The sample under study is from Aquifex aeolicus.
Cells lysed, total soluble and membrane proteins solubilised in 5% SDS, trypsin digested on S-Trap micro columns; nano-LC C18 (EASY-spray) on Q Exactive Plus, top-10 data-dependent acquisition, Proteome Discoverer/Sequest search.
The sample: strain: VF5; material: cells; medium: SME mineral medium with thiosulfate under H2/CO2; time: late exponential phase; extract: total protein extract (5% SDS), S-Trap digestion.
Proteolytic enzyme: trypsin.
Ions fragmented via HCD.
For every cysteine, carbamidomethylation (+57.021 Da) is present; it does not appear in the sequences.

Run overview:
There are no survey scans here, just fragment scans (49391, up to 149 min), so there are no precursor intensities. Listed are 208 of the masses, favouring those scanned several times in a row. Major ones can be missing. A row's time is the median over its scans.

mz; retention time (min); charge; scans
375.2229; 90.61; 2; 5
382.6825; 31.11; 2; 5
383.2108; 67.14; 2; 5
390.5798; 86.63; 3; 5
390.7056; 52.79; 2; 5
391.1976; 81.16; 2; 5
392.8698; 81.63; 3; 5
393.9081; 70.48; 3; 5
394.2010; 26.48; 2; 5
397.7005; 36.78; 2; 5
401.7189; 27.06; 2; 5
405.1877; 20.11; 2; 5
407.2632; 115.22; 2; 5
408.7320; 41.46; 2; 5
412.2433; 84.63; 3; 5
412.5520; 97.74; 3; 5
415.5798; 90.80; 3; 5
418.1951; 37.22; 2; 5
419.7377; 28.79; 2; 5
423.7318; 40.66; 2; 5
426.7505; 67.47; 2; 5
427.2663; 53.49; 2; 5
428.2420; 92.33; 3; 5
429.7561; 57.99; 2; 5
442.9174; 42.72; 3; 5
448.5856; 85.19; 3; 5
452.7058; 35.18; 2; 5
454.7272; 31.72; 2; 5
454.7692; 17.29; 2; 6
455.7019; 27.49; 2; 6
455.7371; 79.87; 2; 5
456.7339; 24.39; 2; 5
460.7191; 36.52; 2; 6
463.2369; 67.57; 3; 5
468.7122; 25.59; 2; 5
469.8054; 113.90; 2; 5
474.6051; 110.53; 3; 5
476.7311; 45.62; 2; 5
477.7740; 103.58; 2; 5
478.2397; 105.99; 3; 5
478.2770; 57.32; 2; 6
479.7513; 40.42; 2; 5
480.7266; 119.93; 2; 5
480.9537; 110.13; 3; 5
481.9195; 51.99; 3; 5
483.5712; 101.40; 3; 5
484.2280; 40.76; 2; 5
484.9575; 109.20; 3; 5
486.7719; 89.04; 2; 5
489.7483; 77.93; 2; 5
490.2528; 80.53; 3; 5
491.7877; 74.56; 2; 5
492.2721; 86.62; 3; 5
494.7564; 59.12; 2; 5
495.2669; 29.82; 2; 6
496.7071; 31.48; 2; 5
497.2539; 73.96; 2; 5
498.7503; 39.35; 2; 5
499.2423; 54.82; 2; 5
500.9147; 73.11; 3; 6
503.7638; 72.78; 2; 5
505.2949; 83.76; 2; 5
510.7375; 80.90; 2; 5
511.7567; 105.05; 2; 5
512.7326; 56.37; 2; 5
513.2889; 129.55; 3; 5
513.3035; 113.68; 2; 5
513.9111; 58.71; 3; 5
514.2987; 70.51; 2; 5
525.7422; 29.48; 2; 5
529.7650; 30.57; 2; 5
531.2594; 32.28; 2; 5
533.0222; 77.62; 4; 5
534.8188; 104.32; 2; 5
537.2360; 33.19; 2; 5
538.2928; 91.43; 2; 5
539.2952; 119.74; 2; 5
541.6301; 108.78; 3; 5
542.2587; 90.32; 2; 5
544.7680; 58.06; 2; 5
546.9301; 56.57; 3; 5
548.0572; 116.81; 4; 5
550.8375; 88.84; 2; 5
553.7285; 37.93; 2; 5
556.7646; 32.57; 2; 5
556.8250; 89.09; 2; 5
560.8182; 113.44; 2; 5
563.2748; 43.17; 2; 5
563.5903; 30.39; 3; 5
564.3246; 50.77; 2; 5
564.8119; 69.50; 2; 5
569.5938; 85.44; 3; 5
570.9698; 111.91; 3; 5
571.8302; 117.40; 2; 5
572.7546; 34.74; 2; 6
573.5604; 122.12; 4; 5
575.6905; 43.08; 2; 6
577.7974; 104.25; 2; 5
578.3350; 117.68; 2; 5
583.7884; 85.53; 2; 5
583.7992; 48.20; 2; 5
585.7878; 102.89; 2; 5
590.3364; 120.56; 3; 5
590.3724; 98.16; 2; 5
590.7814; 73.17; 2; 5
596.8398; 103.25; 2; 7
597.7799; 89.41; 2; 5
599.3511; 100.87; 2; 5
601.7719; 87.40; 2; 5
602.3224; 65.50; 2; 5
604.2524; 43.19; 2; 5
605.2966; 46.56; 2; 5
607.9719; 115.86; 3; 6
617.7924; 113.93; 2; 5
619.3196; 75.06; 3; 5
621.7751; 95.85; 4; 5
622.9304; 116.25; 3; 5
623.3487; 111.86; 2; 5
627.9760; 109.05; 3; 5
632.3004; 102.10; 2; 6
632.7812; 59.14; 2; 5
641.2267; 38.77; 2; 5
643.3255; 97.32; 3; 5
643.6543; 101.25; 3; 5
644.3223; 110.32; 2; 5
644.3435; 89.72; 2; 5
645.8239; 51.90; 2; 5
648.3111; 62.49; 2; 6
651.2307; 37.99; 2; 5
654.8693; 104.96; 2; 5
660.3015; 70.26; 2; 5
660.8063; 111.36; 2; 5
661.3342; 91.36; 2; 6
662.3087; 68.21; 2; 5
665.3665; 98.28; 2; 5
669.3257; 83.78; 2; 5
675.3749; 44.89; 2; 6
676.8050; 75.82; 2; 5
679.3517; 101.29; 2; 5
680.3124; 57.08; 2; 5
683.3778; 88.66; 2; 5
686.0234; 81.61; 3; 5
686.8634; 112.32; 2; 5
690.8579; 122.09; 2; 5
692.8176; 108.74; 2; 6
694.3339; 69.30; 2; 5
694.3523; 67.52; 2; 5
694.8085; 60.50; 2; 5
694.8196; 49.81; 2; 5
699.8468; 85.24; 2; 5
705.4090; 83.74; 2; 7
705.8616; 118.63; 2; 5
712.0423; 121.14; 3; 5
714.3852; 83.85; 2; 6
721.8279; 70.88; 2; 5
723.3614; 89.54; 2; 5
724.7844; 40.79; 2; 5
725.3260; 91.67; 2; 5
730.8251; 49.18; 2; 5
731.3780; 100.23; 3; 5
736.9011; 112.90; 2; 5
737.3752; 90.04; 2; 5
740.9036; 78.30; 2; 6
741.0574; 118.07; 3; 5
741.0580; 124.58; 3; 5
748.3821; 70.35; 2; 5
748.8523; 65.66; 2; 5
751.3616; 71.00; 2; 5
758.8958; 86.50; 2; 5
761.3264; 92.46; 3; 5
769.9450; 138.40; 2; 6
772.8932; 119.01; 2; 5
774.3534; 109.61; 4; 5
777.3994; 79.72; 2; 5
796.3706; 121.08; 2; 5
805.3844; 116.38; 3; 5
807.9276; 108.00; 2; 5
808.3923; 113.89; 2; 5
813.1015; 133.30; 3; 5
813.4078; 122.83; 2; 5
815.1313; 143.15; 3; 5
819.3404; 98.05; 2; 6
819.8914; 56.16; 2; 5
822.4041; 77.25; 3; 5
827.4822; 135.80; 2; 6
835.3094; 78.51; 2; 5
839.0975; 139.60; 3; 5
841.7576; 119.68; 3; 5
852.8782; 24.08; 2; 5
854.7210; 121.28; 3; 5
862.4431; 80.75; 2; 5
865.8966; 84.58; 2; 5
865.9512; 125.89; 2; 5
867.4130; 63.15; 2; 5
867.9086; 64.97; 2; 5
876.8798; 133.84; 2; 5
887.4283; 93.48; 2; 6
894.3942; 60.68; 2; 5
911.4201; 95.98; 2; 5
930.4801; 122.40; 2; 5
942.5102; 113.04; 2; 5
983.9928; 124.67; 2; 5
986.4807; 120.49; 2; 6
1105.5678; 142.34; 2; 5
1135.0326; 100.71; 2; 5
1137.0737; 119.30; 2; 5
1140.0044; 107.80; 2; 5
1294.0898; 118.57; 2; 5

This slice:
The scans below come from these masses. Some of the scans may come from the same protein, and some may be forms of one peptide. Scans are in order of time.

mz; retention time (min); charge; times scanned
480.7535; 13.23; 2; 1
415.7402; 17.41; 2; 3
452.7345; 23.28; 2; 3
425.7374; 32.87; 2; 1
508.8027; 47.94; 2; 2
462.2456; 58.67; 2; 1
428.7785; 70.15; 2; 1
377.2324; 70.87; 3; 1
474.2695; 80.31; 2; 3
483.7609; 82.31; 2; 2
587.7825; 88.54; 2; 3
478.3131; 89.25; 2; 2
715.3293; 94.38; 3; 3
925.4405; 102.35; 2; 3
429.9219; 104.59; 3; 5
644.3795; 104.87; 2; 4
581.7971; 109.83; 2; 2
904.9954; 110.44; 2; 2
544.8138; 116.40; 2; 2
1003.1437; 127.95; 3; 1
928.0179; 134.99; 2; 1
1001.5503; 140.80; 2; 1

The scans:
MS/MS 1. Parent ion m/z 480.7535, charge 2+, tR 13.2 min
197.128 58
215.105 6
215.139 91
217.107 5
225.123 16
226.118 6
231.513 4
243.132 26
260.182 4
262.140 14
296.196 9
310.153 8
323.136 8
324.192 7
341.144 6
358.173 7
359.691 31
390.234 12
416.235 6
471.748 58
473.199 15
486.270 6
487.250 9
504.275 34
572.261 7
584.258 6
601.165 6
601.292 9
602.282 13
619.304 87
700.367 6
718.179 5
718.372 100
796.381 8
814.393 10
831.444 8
Sequence: ELVDNKDK (confidence 99%)
Protein: RNA-binding protein KhpA (khpA, O66524)
Peak assignments: 215.139 = a2, 225.123 = b2-H2O, 243.132 = b2, 262.140 = y2, 310.153 = y5 2+, 324.192 = b3-H2O, 358.173 = int DNK, 359.691 = y6 2+, 390.234 = y3, 416.235 = y7 2+, 471.748 = precursor-H2O 2+, 473.199 = int DNKD, 486.270 = y4-H2O, 487.250 = y4-NH3, 504.275 = y4, 601.292 = y5-H2O, 602.282 = y5-NH3, 619.304 = y5, 700.367 = y6-H2O, 718.372 = y6, 796.381 = b7-H2O, 814.393 = b7, 831.444 = y7

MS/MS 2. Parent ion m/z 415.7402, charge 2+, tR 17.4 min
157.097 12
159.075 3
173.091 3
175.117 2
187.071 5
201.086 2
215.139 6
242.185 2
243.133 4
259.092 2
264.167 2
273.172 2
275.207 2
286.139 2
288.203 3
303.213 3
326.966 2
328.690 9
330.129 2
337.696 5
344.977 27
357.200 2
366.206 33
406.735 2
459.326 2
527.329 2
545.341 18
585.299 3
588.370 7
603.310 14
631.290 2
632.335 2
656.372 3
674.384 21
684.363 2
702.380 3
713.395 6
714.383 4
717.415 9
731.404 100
Sequence: VGEELRK (confidence 65%); or anything else (confidence 35%)
Peak assignments: 157.097 = b2, 159.075 = int GE-CO, 187.071 = int GE, 215.139 = int EL-CO, 243.133 = int EL, 259.092 = int EE, 264.167 = y4-H2O 2+, 273.172 = y4 2+, 286.139 = b3, 303.213 = y2, 328.690 = y5-H2O 2+, 337.696 = y5 2+, 357.200 = y6-H2O 2+, 366.206 = y6 2+, 406.735 = precursor-H2O 2+, 527.329 = y4-H2O, 545.341 = y4, 656.372 = y5-H2O, 674.384 = y5, 684.363 = b6, 713.395 = y6-H2O, 714.383 = y6-NH3, 731.404 = y6

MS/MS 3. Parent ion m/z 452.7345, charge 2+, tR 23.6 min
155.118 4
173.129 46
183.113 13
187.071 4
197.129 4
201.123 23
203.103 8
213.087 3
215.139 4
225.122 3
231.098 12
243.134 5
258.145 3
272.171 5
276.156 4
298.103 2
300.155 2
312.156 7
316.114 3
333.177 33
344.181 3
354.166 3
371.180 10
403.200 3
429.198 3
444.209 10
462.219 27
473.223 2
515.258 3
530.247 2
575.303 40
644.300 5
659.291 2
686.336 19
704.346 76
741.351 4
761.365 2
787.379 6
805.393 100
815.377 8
Sequence: VTEIEGEK (confidence 99%)
Protein: RNA-binding protein KhpA (khpA, O66524)
Peak assignments: 173.129 = a2, 183.113 = b2-H2O, 187.071 = int EG, 201.123 = b2, 203.103 = int TE-CO, 213.087 = int TE-H2O, 215.139 = int EI-CO, 225.122 = int EI-H2O, 231.098 = int TE, 243.134 = int EI, 258.145 = y2-H2O, 276.156 = y2, 298.103 = int EGE-H2O, 300.155 = int IEG, 312.156 = b3-H2O, 316.114 = int EGE, 333.177 = y3, 344.181 = int TEI, 403.200 = y7 2+, 429.198 = int EIEG, 444.209 = y4-H2O, 462.219 = y4, 473.223 = int TEIE, 575.303 = y5, 686.336 = y6-H2O, 704.346 = y6, 787.379 = y7-H2O, 805.393 = y7

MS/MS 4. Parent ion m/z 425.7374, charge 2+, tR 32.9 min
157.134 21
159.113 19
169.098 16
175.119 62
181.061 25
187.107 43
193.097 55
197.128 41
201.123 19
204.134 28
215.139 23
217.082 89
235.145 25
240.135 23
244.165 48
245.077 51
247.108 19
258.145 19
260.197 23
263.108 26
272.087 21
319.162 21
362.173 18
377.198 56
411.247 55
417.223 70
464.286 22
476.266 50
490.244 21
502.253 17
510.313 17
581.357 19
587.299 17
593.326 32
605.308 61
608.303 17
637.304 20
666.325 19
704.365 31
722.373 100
Sequence: KEEFGLK (confidence 98%)
Protein: 2-dehydro-3-deoxyphosphooctonate aldolase (kdsA, O66496)
Peak assignments: 240.135 = b2-H2O, 258.145 = b2, 260.197 = y2, 417.223 = precursor-NH3 2+, 464.286 = y4, 593.326 = y5, 704.365 = b6, 722.373 = y6

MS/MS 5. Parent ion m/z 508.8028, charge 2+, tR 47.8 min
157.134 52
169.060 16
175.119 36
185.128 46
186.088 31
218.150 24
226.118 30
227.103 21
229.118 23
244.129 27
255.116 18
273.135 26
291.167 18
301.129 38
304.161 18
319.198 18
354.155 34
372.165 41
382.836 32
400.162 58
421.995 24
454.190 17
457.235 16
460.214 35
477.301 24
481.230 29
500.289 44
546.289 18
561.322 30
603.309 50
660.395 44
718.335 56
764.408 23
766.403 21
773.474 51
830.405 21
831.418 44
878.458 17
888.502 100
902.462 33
Sequence: KDIVELTAK (confidence 99%)
Protein: RNA-binding protein KhpA (khpA, O66524)
Peak assignments: 218.150 = y2, 226.118 = b2-H2O, 227.103 = b2-NH3, 244.129 = b2, 319.198 = y3, 500.289 = precursor-NH3 2+, 561.322 = y5, 660.395 = y6, 773.474 = y7, 888.502 = y8

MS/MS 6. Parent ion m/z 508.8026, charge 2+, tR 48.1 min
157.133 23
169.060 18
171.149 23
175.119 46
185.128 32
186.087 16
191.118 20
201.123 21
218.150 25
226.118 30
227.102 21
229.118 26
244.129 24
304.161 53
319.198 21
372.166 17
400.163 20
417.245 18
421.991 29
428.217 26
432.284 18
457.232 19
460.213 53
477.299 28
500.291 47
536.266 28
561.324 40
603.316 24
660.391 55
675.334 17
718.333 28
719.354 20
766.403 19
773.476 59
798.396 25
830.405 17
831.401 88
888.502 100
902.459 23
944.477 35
Same precursor as scan 5 and at about the same time. Recurring here: that scan's b2, y2, y3, y5, y6, y7 and y8.
Sequence: KDIVELTAK (confidence 99%)
Protein: RNA-binding protein KhpA (khpA, O66524)
Peak assignments: 201.123 = y2-NH3, 218.150 = y2, 226.118 = b2-H2O, 227.102 = b2-NH3, 244.129 = b2, 319.198 = y3, 432.284 = y4, 457.232 = int DIVE, 500.291 = precursor-NH3 2+, 561.324 = y5, 660.391 = y6, 773.476 = y7, 888.502 = y8

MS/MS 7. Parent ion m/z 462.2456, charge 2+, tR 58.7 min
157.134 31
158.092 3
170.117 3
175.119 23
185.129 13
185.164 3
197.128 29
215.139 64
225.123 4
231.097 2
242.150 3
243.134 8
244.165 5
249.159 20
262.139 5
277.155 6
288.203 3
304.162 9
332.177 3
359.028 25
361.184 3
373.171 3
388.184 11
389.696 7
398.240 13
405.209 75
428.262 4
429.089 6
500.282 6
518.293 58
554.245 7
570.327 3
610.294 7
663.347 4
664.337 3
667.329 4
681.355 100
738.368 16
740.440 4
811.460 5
Sequence: EIYLTER (confidence 99%)
Protein: 2-dehydro-3-deoxyphosphooctonate aldolase (kdsA, O66496)
Peak assignments: 158.092 = y1-NH3, 175.119 = y1, 215.139 = a2, 225.123 = b2-H2O, 231.097 = int TE, 243.134 = b2, 249.159 = int IY-CO, 277.155 = int IY, 304.162 = y2, 332.177 = y5-H2O 2+, 388.184 = b3-H2O, 405.209 = y3, 500.282 = y4-H2O, 518.293 = y4, 663.347 = y5-H2O, 681.355 = y5

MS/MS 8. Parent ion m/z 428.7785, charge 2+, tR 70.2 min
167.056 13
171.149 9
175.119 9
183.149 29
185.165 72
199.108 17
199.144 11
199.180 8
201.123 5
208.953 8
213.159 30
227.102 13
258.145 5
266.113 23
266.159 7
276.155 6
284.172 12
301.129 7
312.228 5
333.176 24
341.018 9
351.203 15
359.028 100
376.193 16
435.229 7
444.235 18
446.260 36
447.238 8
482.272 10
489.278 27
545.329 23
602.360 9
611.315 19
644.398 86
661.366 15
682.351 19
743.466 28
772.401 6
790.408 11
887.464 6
Sequence: IVVVLGEK (confidence 99%)
Protein: YjbQ family protein (aq_1965, O67777)
Peak assignments: 171.149 = int VV-CO, 185.165 = a2, 199.144 = int VV, 213.159 = b2, 258.145 = y2-H2O, 276.155 = y2, 312.228 = b3, 333.176 = y3, 446.260 = y4, 545.329 = y5, 644.398 = y6, 743.466 = y7

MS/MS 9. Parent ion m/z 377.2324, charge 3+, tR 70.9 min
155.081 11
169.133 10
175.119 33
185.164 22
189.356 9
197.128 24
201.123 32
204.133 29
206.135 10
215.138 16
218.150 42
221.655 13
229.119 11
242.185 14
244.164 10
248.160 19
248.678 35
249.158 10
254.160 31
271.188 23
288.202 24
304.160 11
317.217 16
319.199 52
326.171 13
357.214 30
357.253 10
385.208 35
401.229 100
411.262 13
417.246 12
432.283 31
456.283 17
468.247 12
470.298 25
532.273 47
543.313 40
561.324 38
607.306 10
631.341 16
Compared with scan 5, this peptide measures about 113.08 Da heavier. Shared peaks include that scan's y2, y3 and y5. Shifted by that mass: scan 5's b2 to 357.214 (b3 here).
Sequence: LKDIVELTAK (confidence 99%)
Protein: RNA-binding protein KhpA (khpA, O66524)
Peak assignments: 201.123 = y2-NH3, 218.150 = y2, 242.185 = b2, 319.199 = y3, 357.214 = b3, 432.283 = y4, 456.283 = int KDIV, 470.298 = b4, 543.313 = y5-H2O, 561.324 = y5

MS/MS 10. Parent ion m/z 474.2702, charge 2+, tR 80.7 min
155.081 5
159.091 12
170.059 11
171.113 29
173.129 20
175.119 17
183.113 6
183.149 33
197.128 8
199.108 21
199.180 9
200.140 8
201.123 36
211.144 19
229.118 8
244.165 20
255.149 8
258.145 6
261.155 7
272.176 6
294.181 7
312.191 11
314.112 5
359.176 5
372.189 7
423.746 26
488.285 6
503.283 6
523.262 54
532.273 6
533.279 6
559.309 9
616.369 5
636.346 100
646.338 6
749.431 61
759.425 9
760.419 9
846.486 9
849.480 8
Sequence: unknown

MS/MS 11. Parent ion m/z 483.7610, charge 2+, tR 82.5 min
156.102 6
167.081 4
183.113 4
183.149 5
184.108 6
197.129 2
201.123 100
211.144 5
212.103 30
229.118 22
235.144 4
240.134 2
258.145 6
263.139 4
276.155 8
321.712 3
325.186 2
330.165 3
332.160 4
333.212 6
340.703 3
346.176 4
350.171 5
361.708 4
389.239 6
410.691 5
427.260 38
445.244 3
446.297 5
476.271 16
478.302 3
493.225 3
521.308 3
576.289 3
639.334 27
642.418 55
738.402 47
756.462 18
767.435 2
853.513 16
Sequence: DIVYSLEK (confidence 99%)
Protein: YjbQ family protein (aq_1965, O67777)
Peak assignments: 201.123 = a2, 229.118 = b2, 235.144 = int VY-CO, 258.145 = y2-H2O, 263.139 = int VY, 276.155 = y2, 330.165 = int SLE, 332.160 = int VYS-H2O, 350.171 = int VYS, 389.239 = y3, 476.271 = y4, 493.225 = int YSLE, 639.334 = y5, 738.402 = y6

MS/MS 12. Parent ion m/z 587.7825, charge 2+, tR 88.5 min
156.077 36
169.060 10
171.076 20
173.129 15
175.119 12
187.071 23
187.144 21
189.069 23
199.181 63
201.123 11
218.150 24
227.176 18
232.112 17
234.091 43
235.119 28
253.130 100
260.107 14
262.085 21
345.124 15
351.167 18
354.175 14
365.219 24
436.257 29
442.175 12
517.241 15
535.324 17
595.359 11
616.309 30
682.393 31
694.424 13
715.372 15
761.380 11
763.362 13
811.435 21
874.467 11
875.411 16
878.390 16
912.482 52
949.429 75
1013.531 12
Sequence: EGICVVYTPH (confidence 99%)
Protein: YjbQ family protein (aq_1965, O67777)
Peak assignments: 156.077 = y1, 169.060 = b2-H2O, 187.071 = b2, 235.119 = y2-H2O, 253.130 = y2, 354.175 = y3, 442.175 = b4-H2O, 517.241 = y4, 616.309 = y5, 715.372 = y6, 875.411 = y7

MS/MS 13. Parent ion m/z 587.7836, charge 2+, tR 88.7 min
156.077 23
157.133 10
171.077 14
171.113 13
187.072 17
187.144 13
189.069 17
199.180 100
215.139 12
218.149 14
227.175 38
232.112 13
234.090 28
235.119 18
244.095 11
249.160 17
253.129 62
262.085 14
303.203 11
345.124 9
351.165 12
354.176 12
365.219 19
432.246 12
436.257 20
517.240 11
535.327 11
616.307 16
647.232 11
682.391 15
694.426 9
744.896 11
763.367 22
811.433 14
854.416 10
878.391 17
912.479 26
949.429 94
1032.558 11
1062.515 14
The same precursor as scan 12 and at about the same time. Shared peaks include scan 12's b2, y1, y2, y3, y4 and y5.
Sequence: EGICVVYTPH (confidence 99%)
Protein: YjbQ family protein (aq_1965, O67777)
Peak assignments: 156.077 = y1, 187.072 = b2, 235.119 = y2-H2O, 253.129 = y2, 354.176 = y3, 517.240 = y4, 616.307 = y5

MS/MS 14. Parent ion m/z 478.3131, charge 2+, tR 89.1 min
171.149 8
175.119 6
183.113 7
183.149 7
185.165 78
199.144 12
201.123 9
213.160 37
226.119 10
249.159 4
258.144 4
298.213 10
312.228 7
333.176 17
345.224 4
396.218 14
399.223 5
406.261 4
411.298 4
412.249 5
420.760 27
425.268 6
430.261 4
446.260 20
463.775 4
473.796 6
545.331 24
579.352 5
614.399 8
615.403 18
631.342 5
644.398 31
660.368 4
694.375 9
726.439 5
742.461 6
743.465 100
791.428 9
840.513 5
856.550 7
Relative to scan 8, this peptide measures about 99.07 Da heavier. Shared peaks include that scan's y3, y4, y5, y6 and y7. Shifted by that mass: that scan's b2 to 312.228 (b3 here), b3 to 411.298 (b4 here).
Sequence: VIVVVLGEK (confidence 99%)
Protein: YjbQ family protein (aq_1965, O67777)
Peak assignments: 171.149 = int VV-CO, 185.165 = a2, 199.144 = int VV, 213.160 = b2, 258.144 = y2-H2O, 298.213 = int VVV, 312.228 = b3, 333.176 = y3, 399.223 = int VLGE, 411.298 = b4, 446.260 = y4, 545.331 = y5, 644.398 = y6, 726.439 = y7-NH3, 743.465 = y7, 856.550 = y8

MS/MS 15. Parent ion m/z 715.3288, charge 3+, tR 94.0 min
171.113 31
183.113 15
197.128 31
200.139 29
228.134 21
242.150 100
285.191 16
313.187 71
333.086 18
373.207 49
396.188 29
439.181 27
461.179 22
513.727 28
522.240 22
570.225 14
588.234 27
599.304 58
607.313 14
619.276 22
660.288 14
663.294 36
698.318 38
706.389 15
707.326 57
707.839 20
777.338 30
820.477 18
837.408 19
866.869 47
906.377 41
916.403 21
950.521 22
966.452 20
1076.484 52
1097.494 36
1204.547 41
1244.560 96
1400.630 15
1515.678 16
Sequence: AAVAVGCDGVFMETHPEPEK (confidence 99%)
Protein: 2-dehydro-3-deoxyphosphooctonate aldolase (kdsA, O66496)
Peak assignments: 171.113 = int AV, 228.134 = int AVG, 242.150 = b3, 285.191 = a4, 313.187 = b4, 333.086 = int GCD, 373.207 = y3, 599.304 = y5, 837.408 = y7, 866.869 = y15 2+, 916.403 = y16 2+, 966.452 = y8, 1097.494 = y9, 1244.560 = y10, 1515.678 = y13

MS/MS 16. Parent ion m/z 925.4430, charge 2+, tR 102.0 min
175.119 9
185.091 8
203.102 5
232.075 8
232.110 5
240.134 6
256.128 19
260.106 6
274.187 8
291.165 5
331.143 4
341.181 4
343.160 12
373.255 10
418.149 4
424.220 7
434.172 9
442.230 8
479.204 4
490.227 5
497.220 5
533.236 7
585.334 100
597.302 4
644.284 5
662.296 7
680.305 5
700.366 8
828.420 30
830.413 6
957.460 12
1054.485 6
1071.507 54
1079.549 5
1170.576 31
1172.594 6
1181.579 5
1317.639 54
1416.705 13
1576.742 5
Sequence: TTACVFVNEGADPDVVR (confidence 99%)
Protein: YjbQ family protein (aq_1965, O67777)
Peak assignments: 175.119 = y1, 185.091 = b2-H2O, 203.102 = b2, 232.075 = int AC, 232.110 = int CV-CO, 256.128 = b3-H2O, 260.106 = int CV, 274.187 = y2, 331.143 = int ACV, 343.160 = int VNE, 373.255 = y3, 434.172 = b4, 490.227 = int FVNE, 533.236 = b5, 585.334 = y5, 662.296 = b6-H2O, 680.305 = b6, 700.366 = y6, 828.420 = y8, 957.460 = y9, 1054.485 = y10-NH3, 1071.507 = y10, 1170.576 = y11, 1317.639 = y12, 1416.705 = y13, 1576.742 = y14

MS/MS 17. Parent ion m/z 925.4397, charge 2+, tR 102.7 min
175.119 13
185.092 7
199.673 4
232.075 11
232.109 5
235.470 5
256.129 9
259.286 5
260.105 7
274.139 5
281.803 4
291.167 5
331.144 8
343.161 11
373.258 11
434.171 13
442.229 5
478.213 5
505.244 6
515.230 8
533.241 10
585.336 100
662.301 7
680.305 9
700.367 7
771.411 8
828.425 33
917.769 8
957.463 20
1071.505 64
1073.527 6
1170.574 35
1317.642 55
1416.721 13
Same precursor as scan 16. Recurring here: scan 16's y5, y6, y8, y9, y10, y11, y12 and y13.
Sequence: TTACVFVNEGADPDVVR (confidence 99%)
Protein: YjbQ family protein (aq_1965, O67777)
Peak assignments: 175.119 = y1, 185.092 = b2-H2O, 232.075 = int AC, 256.129 = b3-H2O, 260.105 = int CV, 274.139 = b3, 331.144 = int ACV, 343.161 = int VNE, 373.258 = y3, 434.171 = b4, 478.213 = int ACVF, 505.244 = a5, 515.230 = b5-H2O, 533.241 = b5, 585.336 = y5, 662.301 = b6-H2O, 680.305 = b6, 700.367 = y6, 828.425 = y8, 957.463 = y9, 1071.505 = y10, 1170.574 = y11, 1317.642 = y12, 1416.721 = y13

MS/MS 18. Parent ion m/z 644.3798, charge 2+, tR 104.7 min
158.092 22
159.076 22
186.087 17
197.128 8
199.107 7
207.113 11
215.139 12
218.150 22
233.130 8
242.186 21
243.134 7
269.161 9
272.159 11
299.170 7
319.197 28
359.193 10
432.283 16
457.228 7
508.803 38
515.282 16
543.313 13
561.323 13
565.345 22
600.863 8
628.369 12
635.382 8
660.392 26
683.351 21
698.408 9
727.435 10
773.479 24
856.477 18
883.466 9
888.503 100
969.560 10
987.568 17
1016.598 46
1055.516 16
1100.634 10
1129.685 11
Against scan 9, the neutral mass is about 158.07 Da heavier. Shared peaks include scan 9's y2, y3, y4 and y5. Shifted by that mass: that scan's b3 to 515.282 (b5 here), b4 to 628.369 (b6 here).
Sequence: SALKDIVELTAK (confidence 99%)
Protein: RNA-binding protein KhpA (khpA, O66524)
Peak assignments: 159.076 = b2, 197.128 = int LT-H2O, 215.139 = int LT, 218.150 = y2, 242.186 = int LK, 243.134 = int EL, 272.159 = b3, 319.197 = y3, 432.283 = y4, 457.228 = int DIVE, 508.803 = y9 2+, 515.282 = b5, 543.313 = y5-H2O, 561.323 = y5, 565.345 = y10 2+, 600.863 = y11 2+, 628.369 = b6, 660.392 = y6, 727.435 = b7, 773.479 = y7, 856.477 = b8, 888.503 = y8, 969.560 = b9, 1016.598 = y9, 1129.685 = y10

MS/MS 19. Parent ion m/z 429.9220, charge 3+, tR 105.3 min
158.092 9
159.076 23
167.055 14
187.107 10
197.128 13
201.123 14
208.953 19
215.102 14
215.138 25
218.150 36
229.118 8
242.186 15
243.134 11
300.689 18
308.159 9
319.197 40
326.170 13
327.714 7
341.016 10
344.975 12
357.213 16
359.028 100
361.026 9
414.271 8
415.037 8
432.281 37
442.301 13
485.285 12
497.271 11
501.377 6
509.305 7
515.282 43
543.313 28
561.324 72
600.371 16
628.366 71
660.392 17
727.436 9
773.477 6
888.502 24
Same neutral mass as scan 18, in a different charge state. The peaks in common include scan 18's b7, y2, y3, y4, y5, y6, y7 and y8.
Sequence: SALKDIVELTAK (confidence 99%)
Protein: RNA-binding protein KhpA (khpA, O66524)
Peak assignments: 159.076 = b2, 197.128 = int LT-H2O, 201.123 = y2-NH3, 215.138 = int LT, 218.150 = y2, 229.118 = int DI, 242.186 = int LK, 243.134 = int EL, 319.197 = y3, 357.213 = int LKD, 414.271 = y4-H2O, 432.281 = y4, 485.285 = b9 2+, 497.271 = b5-H2O, 515.282 = b5, 543.313 = y5-H2O, 561.324 = y5, 600.371 = a6, 628.366 = b6, 660.392 = y6, 727.436 = b7, 773.477 = y7, 888.502 = y8

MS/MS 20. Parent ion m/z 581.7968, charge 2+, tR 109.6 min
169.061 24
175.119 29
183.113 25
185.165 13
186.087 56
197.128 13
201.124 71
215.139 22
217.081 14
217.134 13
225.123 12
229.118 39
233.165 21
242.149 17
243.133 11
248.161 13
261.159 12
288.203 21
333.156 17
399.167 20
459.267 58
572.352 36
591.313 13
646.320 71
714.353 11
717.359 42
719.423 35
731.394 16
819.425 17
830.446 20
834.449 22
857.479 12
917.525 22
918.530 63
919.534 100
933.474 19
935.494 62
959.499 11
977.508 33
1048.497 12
Sequence: GQFLAPWDTK (confidence 99%)
Protein: 2-dehydro-3-deoxyphosphooctonate aldolase (kdsA, O66496)
Peak assignments: 169.061 = b2-NH3, 186.087 = b2, 248.161 = y2, 333.156 = b3, 399.167 = int PWD, 646.320 = y5, 717.359 = y6, 830.446 = y7, 959.499 = y8-H2O, 977.508 = y8

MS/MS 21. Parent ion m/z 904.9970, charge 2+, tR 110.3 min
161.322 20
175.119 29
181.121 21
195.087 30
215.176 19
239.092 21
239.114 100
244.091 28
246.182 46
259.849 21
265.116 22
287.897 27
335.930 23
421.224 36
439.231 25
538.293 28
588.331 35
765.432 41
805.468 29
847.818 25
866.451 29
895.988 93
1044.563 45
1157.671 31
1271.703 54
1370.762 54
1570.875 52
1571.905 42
Sequence: HTSIVNITQQVDQVVK (confidence 90%)
Protein: YjbQ family protein (aq_1965, O67777)
Peak assignments: 239.114 = b2, 244.091 = int DQ, 246.182 = y2, 421.224 = b4-H2O, 439.231 = b4, 538.293 = b5, 588.331 = y5, 765.432 = b7, 895.988 = precursor-H2O 2+, 1044.563 = y9, 1157.671 = y10, 1271.703 = y11, 1370.762 = y12, 1570.875 = y14

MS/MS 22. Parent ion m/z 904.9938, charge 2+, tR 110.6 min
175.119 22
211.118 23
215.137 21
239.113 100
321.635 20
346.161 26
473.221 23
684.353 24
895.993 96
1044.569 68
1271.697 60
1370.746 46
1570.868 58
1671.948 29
Same precursor as scan 21 and at about the same time. The peaks in common include scan 21's b2, y9, y11, y12 and y14.
Sequence: HTSIVNITQQVDQVVK (confidence 90%)
Protein: YjbQ family protein (aq_1965, O67777)
Peak assignments: 211.118 = a2, 215.137 = int IT, 239.113 = b2, 895.993 = precursor-H2O 2+, 1044.569 = y9, 1271.697 = y11, 1370.746 = y12, 1570.868 = y14, 1671.948 = y15

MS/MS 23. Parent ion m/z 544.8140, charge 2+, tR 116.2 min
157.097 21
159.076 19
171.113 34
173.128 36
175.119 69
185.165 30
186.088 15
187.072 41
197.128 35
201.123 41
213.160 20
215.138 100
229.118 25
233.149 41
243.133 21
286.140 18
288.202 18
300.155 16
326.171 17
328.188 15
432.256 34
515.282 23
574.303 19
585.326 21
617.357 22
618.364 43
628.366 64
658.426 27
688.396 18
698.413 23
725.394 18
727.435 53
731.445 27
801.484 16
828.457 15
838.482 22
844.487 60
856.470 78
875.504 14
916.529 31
Compared with scan 19, the neutral mass is about 199.13 Da lighter. Recurring here: scan 19's b2, b5, b6 and b7. Moved by the same mass: scan 19's y4 to 233.149 (y2 here).
Sequence: SALKDIVELT (confidence 99%)
Protein: RNA-binding protein KhpA (khpA, O66524)
Peak assignments: 159.076 = b2, 215.138 = y2-H2O, 233.149 = y2, 328.188 = int DIV, 515.282 = b5, 628.366 = b6, 727.435 = b7, 856.470 = b8

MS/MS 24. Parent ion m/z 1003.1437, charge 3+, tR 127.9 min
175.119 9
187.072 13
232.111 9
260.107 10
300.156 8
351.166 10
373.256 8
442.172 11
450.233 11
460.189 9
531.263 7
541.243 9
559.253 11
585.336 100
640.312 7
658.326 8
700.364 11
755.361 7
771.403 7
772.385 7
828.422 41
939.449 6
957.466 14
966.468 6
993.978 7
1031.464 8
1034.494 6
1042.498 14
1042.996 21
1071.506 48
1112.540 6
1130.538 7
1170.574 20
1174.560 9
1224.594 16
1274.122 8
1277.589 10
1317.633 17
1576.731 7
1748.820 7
Sequence: EGICVVYTPHTTACVFVNEGADPDVVR via the M+2 peak (confidence 99%)
Protein: YjbQ family protein (aq_1965, O67777)
Peak assignments: 175.119 = y1, 187.072 = b2, 232.111 = int CV-CO, 260.107 = int CV, 300.156 = b3, 373.256 = y3, 442.172 = b4-H2O, 460.189 = b4, 531.263 = a5, 541.243 = b5-H2O, 559.253 = b5, 585.336 = y5, 640.312 = b6-H2O, 658.326 = b6, 700.364 = y6, 771.403 = y7, 828.422 = y8, 939.449 = y9-H2O, 957.466 = y9, 993.978 = y18 2+, 1042.498 = y19 2+, 1042.996 = y19 2+ 13C, 1071.506 = y10, 1170.574 = y11, 1174.560 = y21 2+, 1317.633 = y12, 1576.731 = y14, 1748.820 = y16

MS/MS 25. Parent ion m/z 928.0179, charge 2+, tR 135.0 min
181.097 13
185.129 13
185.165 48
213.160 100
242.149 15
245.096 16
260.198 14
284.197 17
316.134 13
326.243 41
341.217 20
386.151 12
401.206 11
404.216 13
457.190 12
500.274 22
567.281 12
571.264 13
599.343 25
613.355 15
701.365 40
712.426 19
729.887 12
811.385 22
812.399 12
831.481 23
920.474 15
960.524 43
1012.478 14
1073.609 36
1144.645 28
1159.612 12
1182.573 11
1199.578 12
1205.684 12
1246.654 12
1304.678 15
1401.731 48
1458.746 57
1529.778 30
Sequence: LVIAGPCAIESEELLLK (confidence 99%)
Protein: 2-dehydro-3-deoxyphosphooctonate aldolase (kdsA, O66496)
Peak assignments: 185.129 = int IA, 185.165 = a2, 213.160 = b2, 242.149 = int IAG, 260.198 = y2, 284.197 = int VIA, 326.243 = b3, 341.217 = int VIAG, 386.151 = int AGPC, 401.206 = int AIES, 701.365 = y12 2+, 729.887 = y13 2+, 831.481 = y7, 960.524 = y8, 1073.609 = y9, 1144.645 = y10, 1304.678 = y11, 1401.731 = y12, 1458.746 = y13, 1529.778 = y14

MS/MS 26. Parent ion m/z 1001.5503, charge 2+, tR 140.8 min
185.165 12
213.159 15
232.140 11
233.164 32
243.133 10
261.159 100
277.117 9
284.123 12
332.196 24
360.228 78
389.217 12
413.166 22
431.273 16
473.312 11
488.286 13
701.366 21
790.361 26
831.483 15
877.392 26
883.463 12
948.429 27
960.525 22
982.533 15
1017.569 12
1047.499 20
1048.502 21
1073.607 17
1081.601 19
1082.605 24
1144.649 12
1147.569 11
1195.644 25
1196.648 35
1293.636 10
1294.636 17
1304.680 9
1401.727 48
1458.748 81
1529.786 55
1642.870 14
Relative to scan 25, this peptide measures about 147.06 Da heavier. The peaks in common include that scan's y8, y9, y10, y11, y12, y12 2+, y13 and y14. Shifted by that mass: that scan's b2 to 360.228 (b3 here), b3 to 473.312 (b4 here).
Sequence: FLVIAGPCAIESEELLLK (confidence 99%)
Protein: 2-dehydro-3-deoxyphosphooctonate aldolase (kdsA, O66496)
Peak assignments: 185.165 = int LV-CO, 213.159 = int LV, 233.164 = a2, 243.133 = int IE, 261.159 = b2, 360.228 = b3, 473.312 = b4, 701.366 = y12 2+, 831.483 = y7, 960.525 = y8, 1073.607 = y9, 1144.649 = y10, 1304.680 = y11, 1401.727 = y12, 1458.748 = y13, 1529.786 = y14, 1642.870 = y15
Probably mixed in: HYLGGLIEVVNPDAEVFVVASGCAAAQGR (3+, m/z 1000.51): 232.140 = y2, 790.361 = y8, 877.392 = y9, 883.463 = b8, 948.429 = y10, 982.533 = b9, 1047.499 = y11, 1081.601 = b10, 1195.644 = b11, 1293.636 = y13

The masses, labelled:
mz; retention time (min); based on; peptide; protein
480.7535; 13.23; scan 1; ELVDNKDK; khpA
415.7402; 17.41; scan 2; VGEELRK (uncertain); -
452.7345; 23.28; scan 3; VTEIEGEK; khpA
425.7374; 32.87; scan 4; KEEFGLK; kdsA
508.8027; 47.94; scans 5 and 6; KDIVELTAK; khpA
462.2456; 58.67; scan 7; EIYLTER; kdsA
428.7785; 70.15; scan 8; IVVVLGEK; YjbQ family protein (O67777)
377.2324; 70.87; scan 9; LKDIVELTAK; khpA
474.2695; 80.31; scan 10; unassigned; -
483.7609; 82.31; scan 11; DIVYSLEK; YjbQ family protein (O67777)
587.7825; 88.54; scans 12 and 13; EGICVVYTPH; YjbQ family protein (O67777)
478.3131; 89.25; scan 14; VIVVVLGEK; YjbQ family protein (O67777)
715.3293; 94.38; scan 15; AAVAVGCDGVFMETHPEPEK; kdsA
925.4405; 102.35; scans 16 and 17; TTACVFVNEGADPDVVR; YjbQ family protein (O67777)
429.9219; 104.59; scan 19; SALKDIVELTAK; khpA
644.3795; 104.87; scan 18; SALKDIVELTAK; khpA
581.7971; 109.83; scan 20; GQFLAPWDTK; kdsA
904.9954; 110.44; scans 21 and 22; HTSIVNITQQVDQVVK; YjbQ family protein (O67777)
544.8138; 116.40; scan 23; SALKDIVELT; khpA
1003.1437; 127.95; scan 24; EGICVVYTPHTTACVFVNEGADPDVVR via the M+2 peak; YjbQ family protein (O67777)
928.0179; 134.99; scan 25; LVIAGPCAIESEELLLK; kdsA
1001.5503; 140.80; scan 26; FLVIAGPCAIESEELLLK; kdsA

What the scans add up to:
- Scans 1, 3, 5, 6, 9, 18, 19 and 23: 6 peptides of RNA-binding protein KhpA (khpA, O66524). These scans cover residues 2-21 and 24-31 of its 79 residues.
- Scans 4, 7, 15, 20, 25 and 26: 6 peptides of 2-dehydro-3-deoxyphosphooctonate aldolase (kdsA, O66496). These scans cover residues 4-21, 71-77, 126-135, 148-154 and 210-229 of its 267 residues.
- Scans 8, 11, 12, 13, 14, 16, 17, 21, 22 and 24: 7 peptides of YjbQ family protein (aq_1965, O67777). These scans cover residues 12-27, 33-67 and 126-134 of its 134 residues.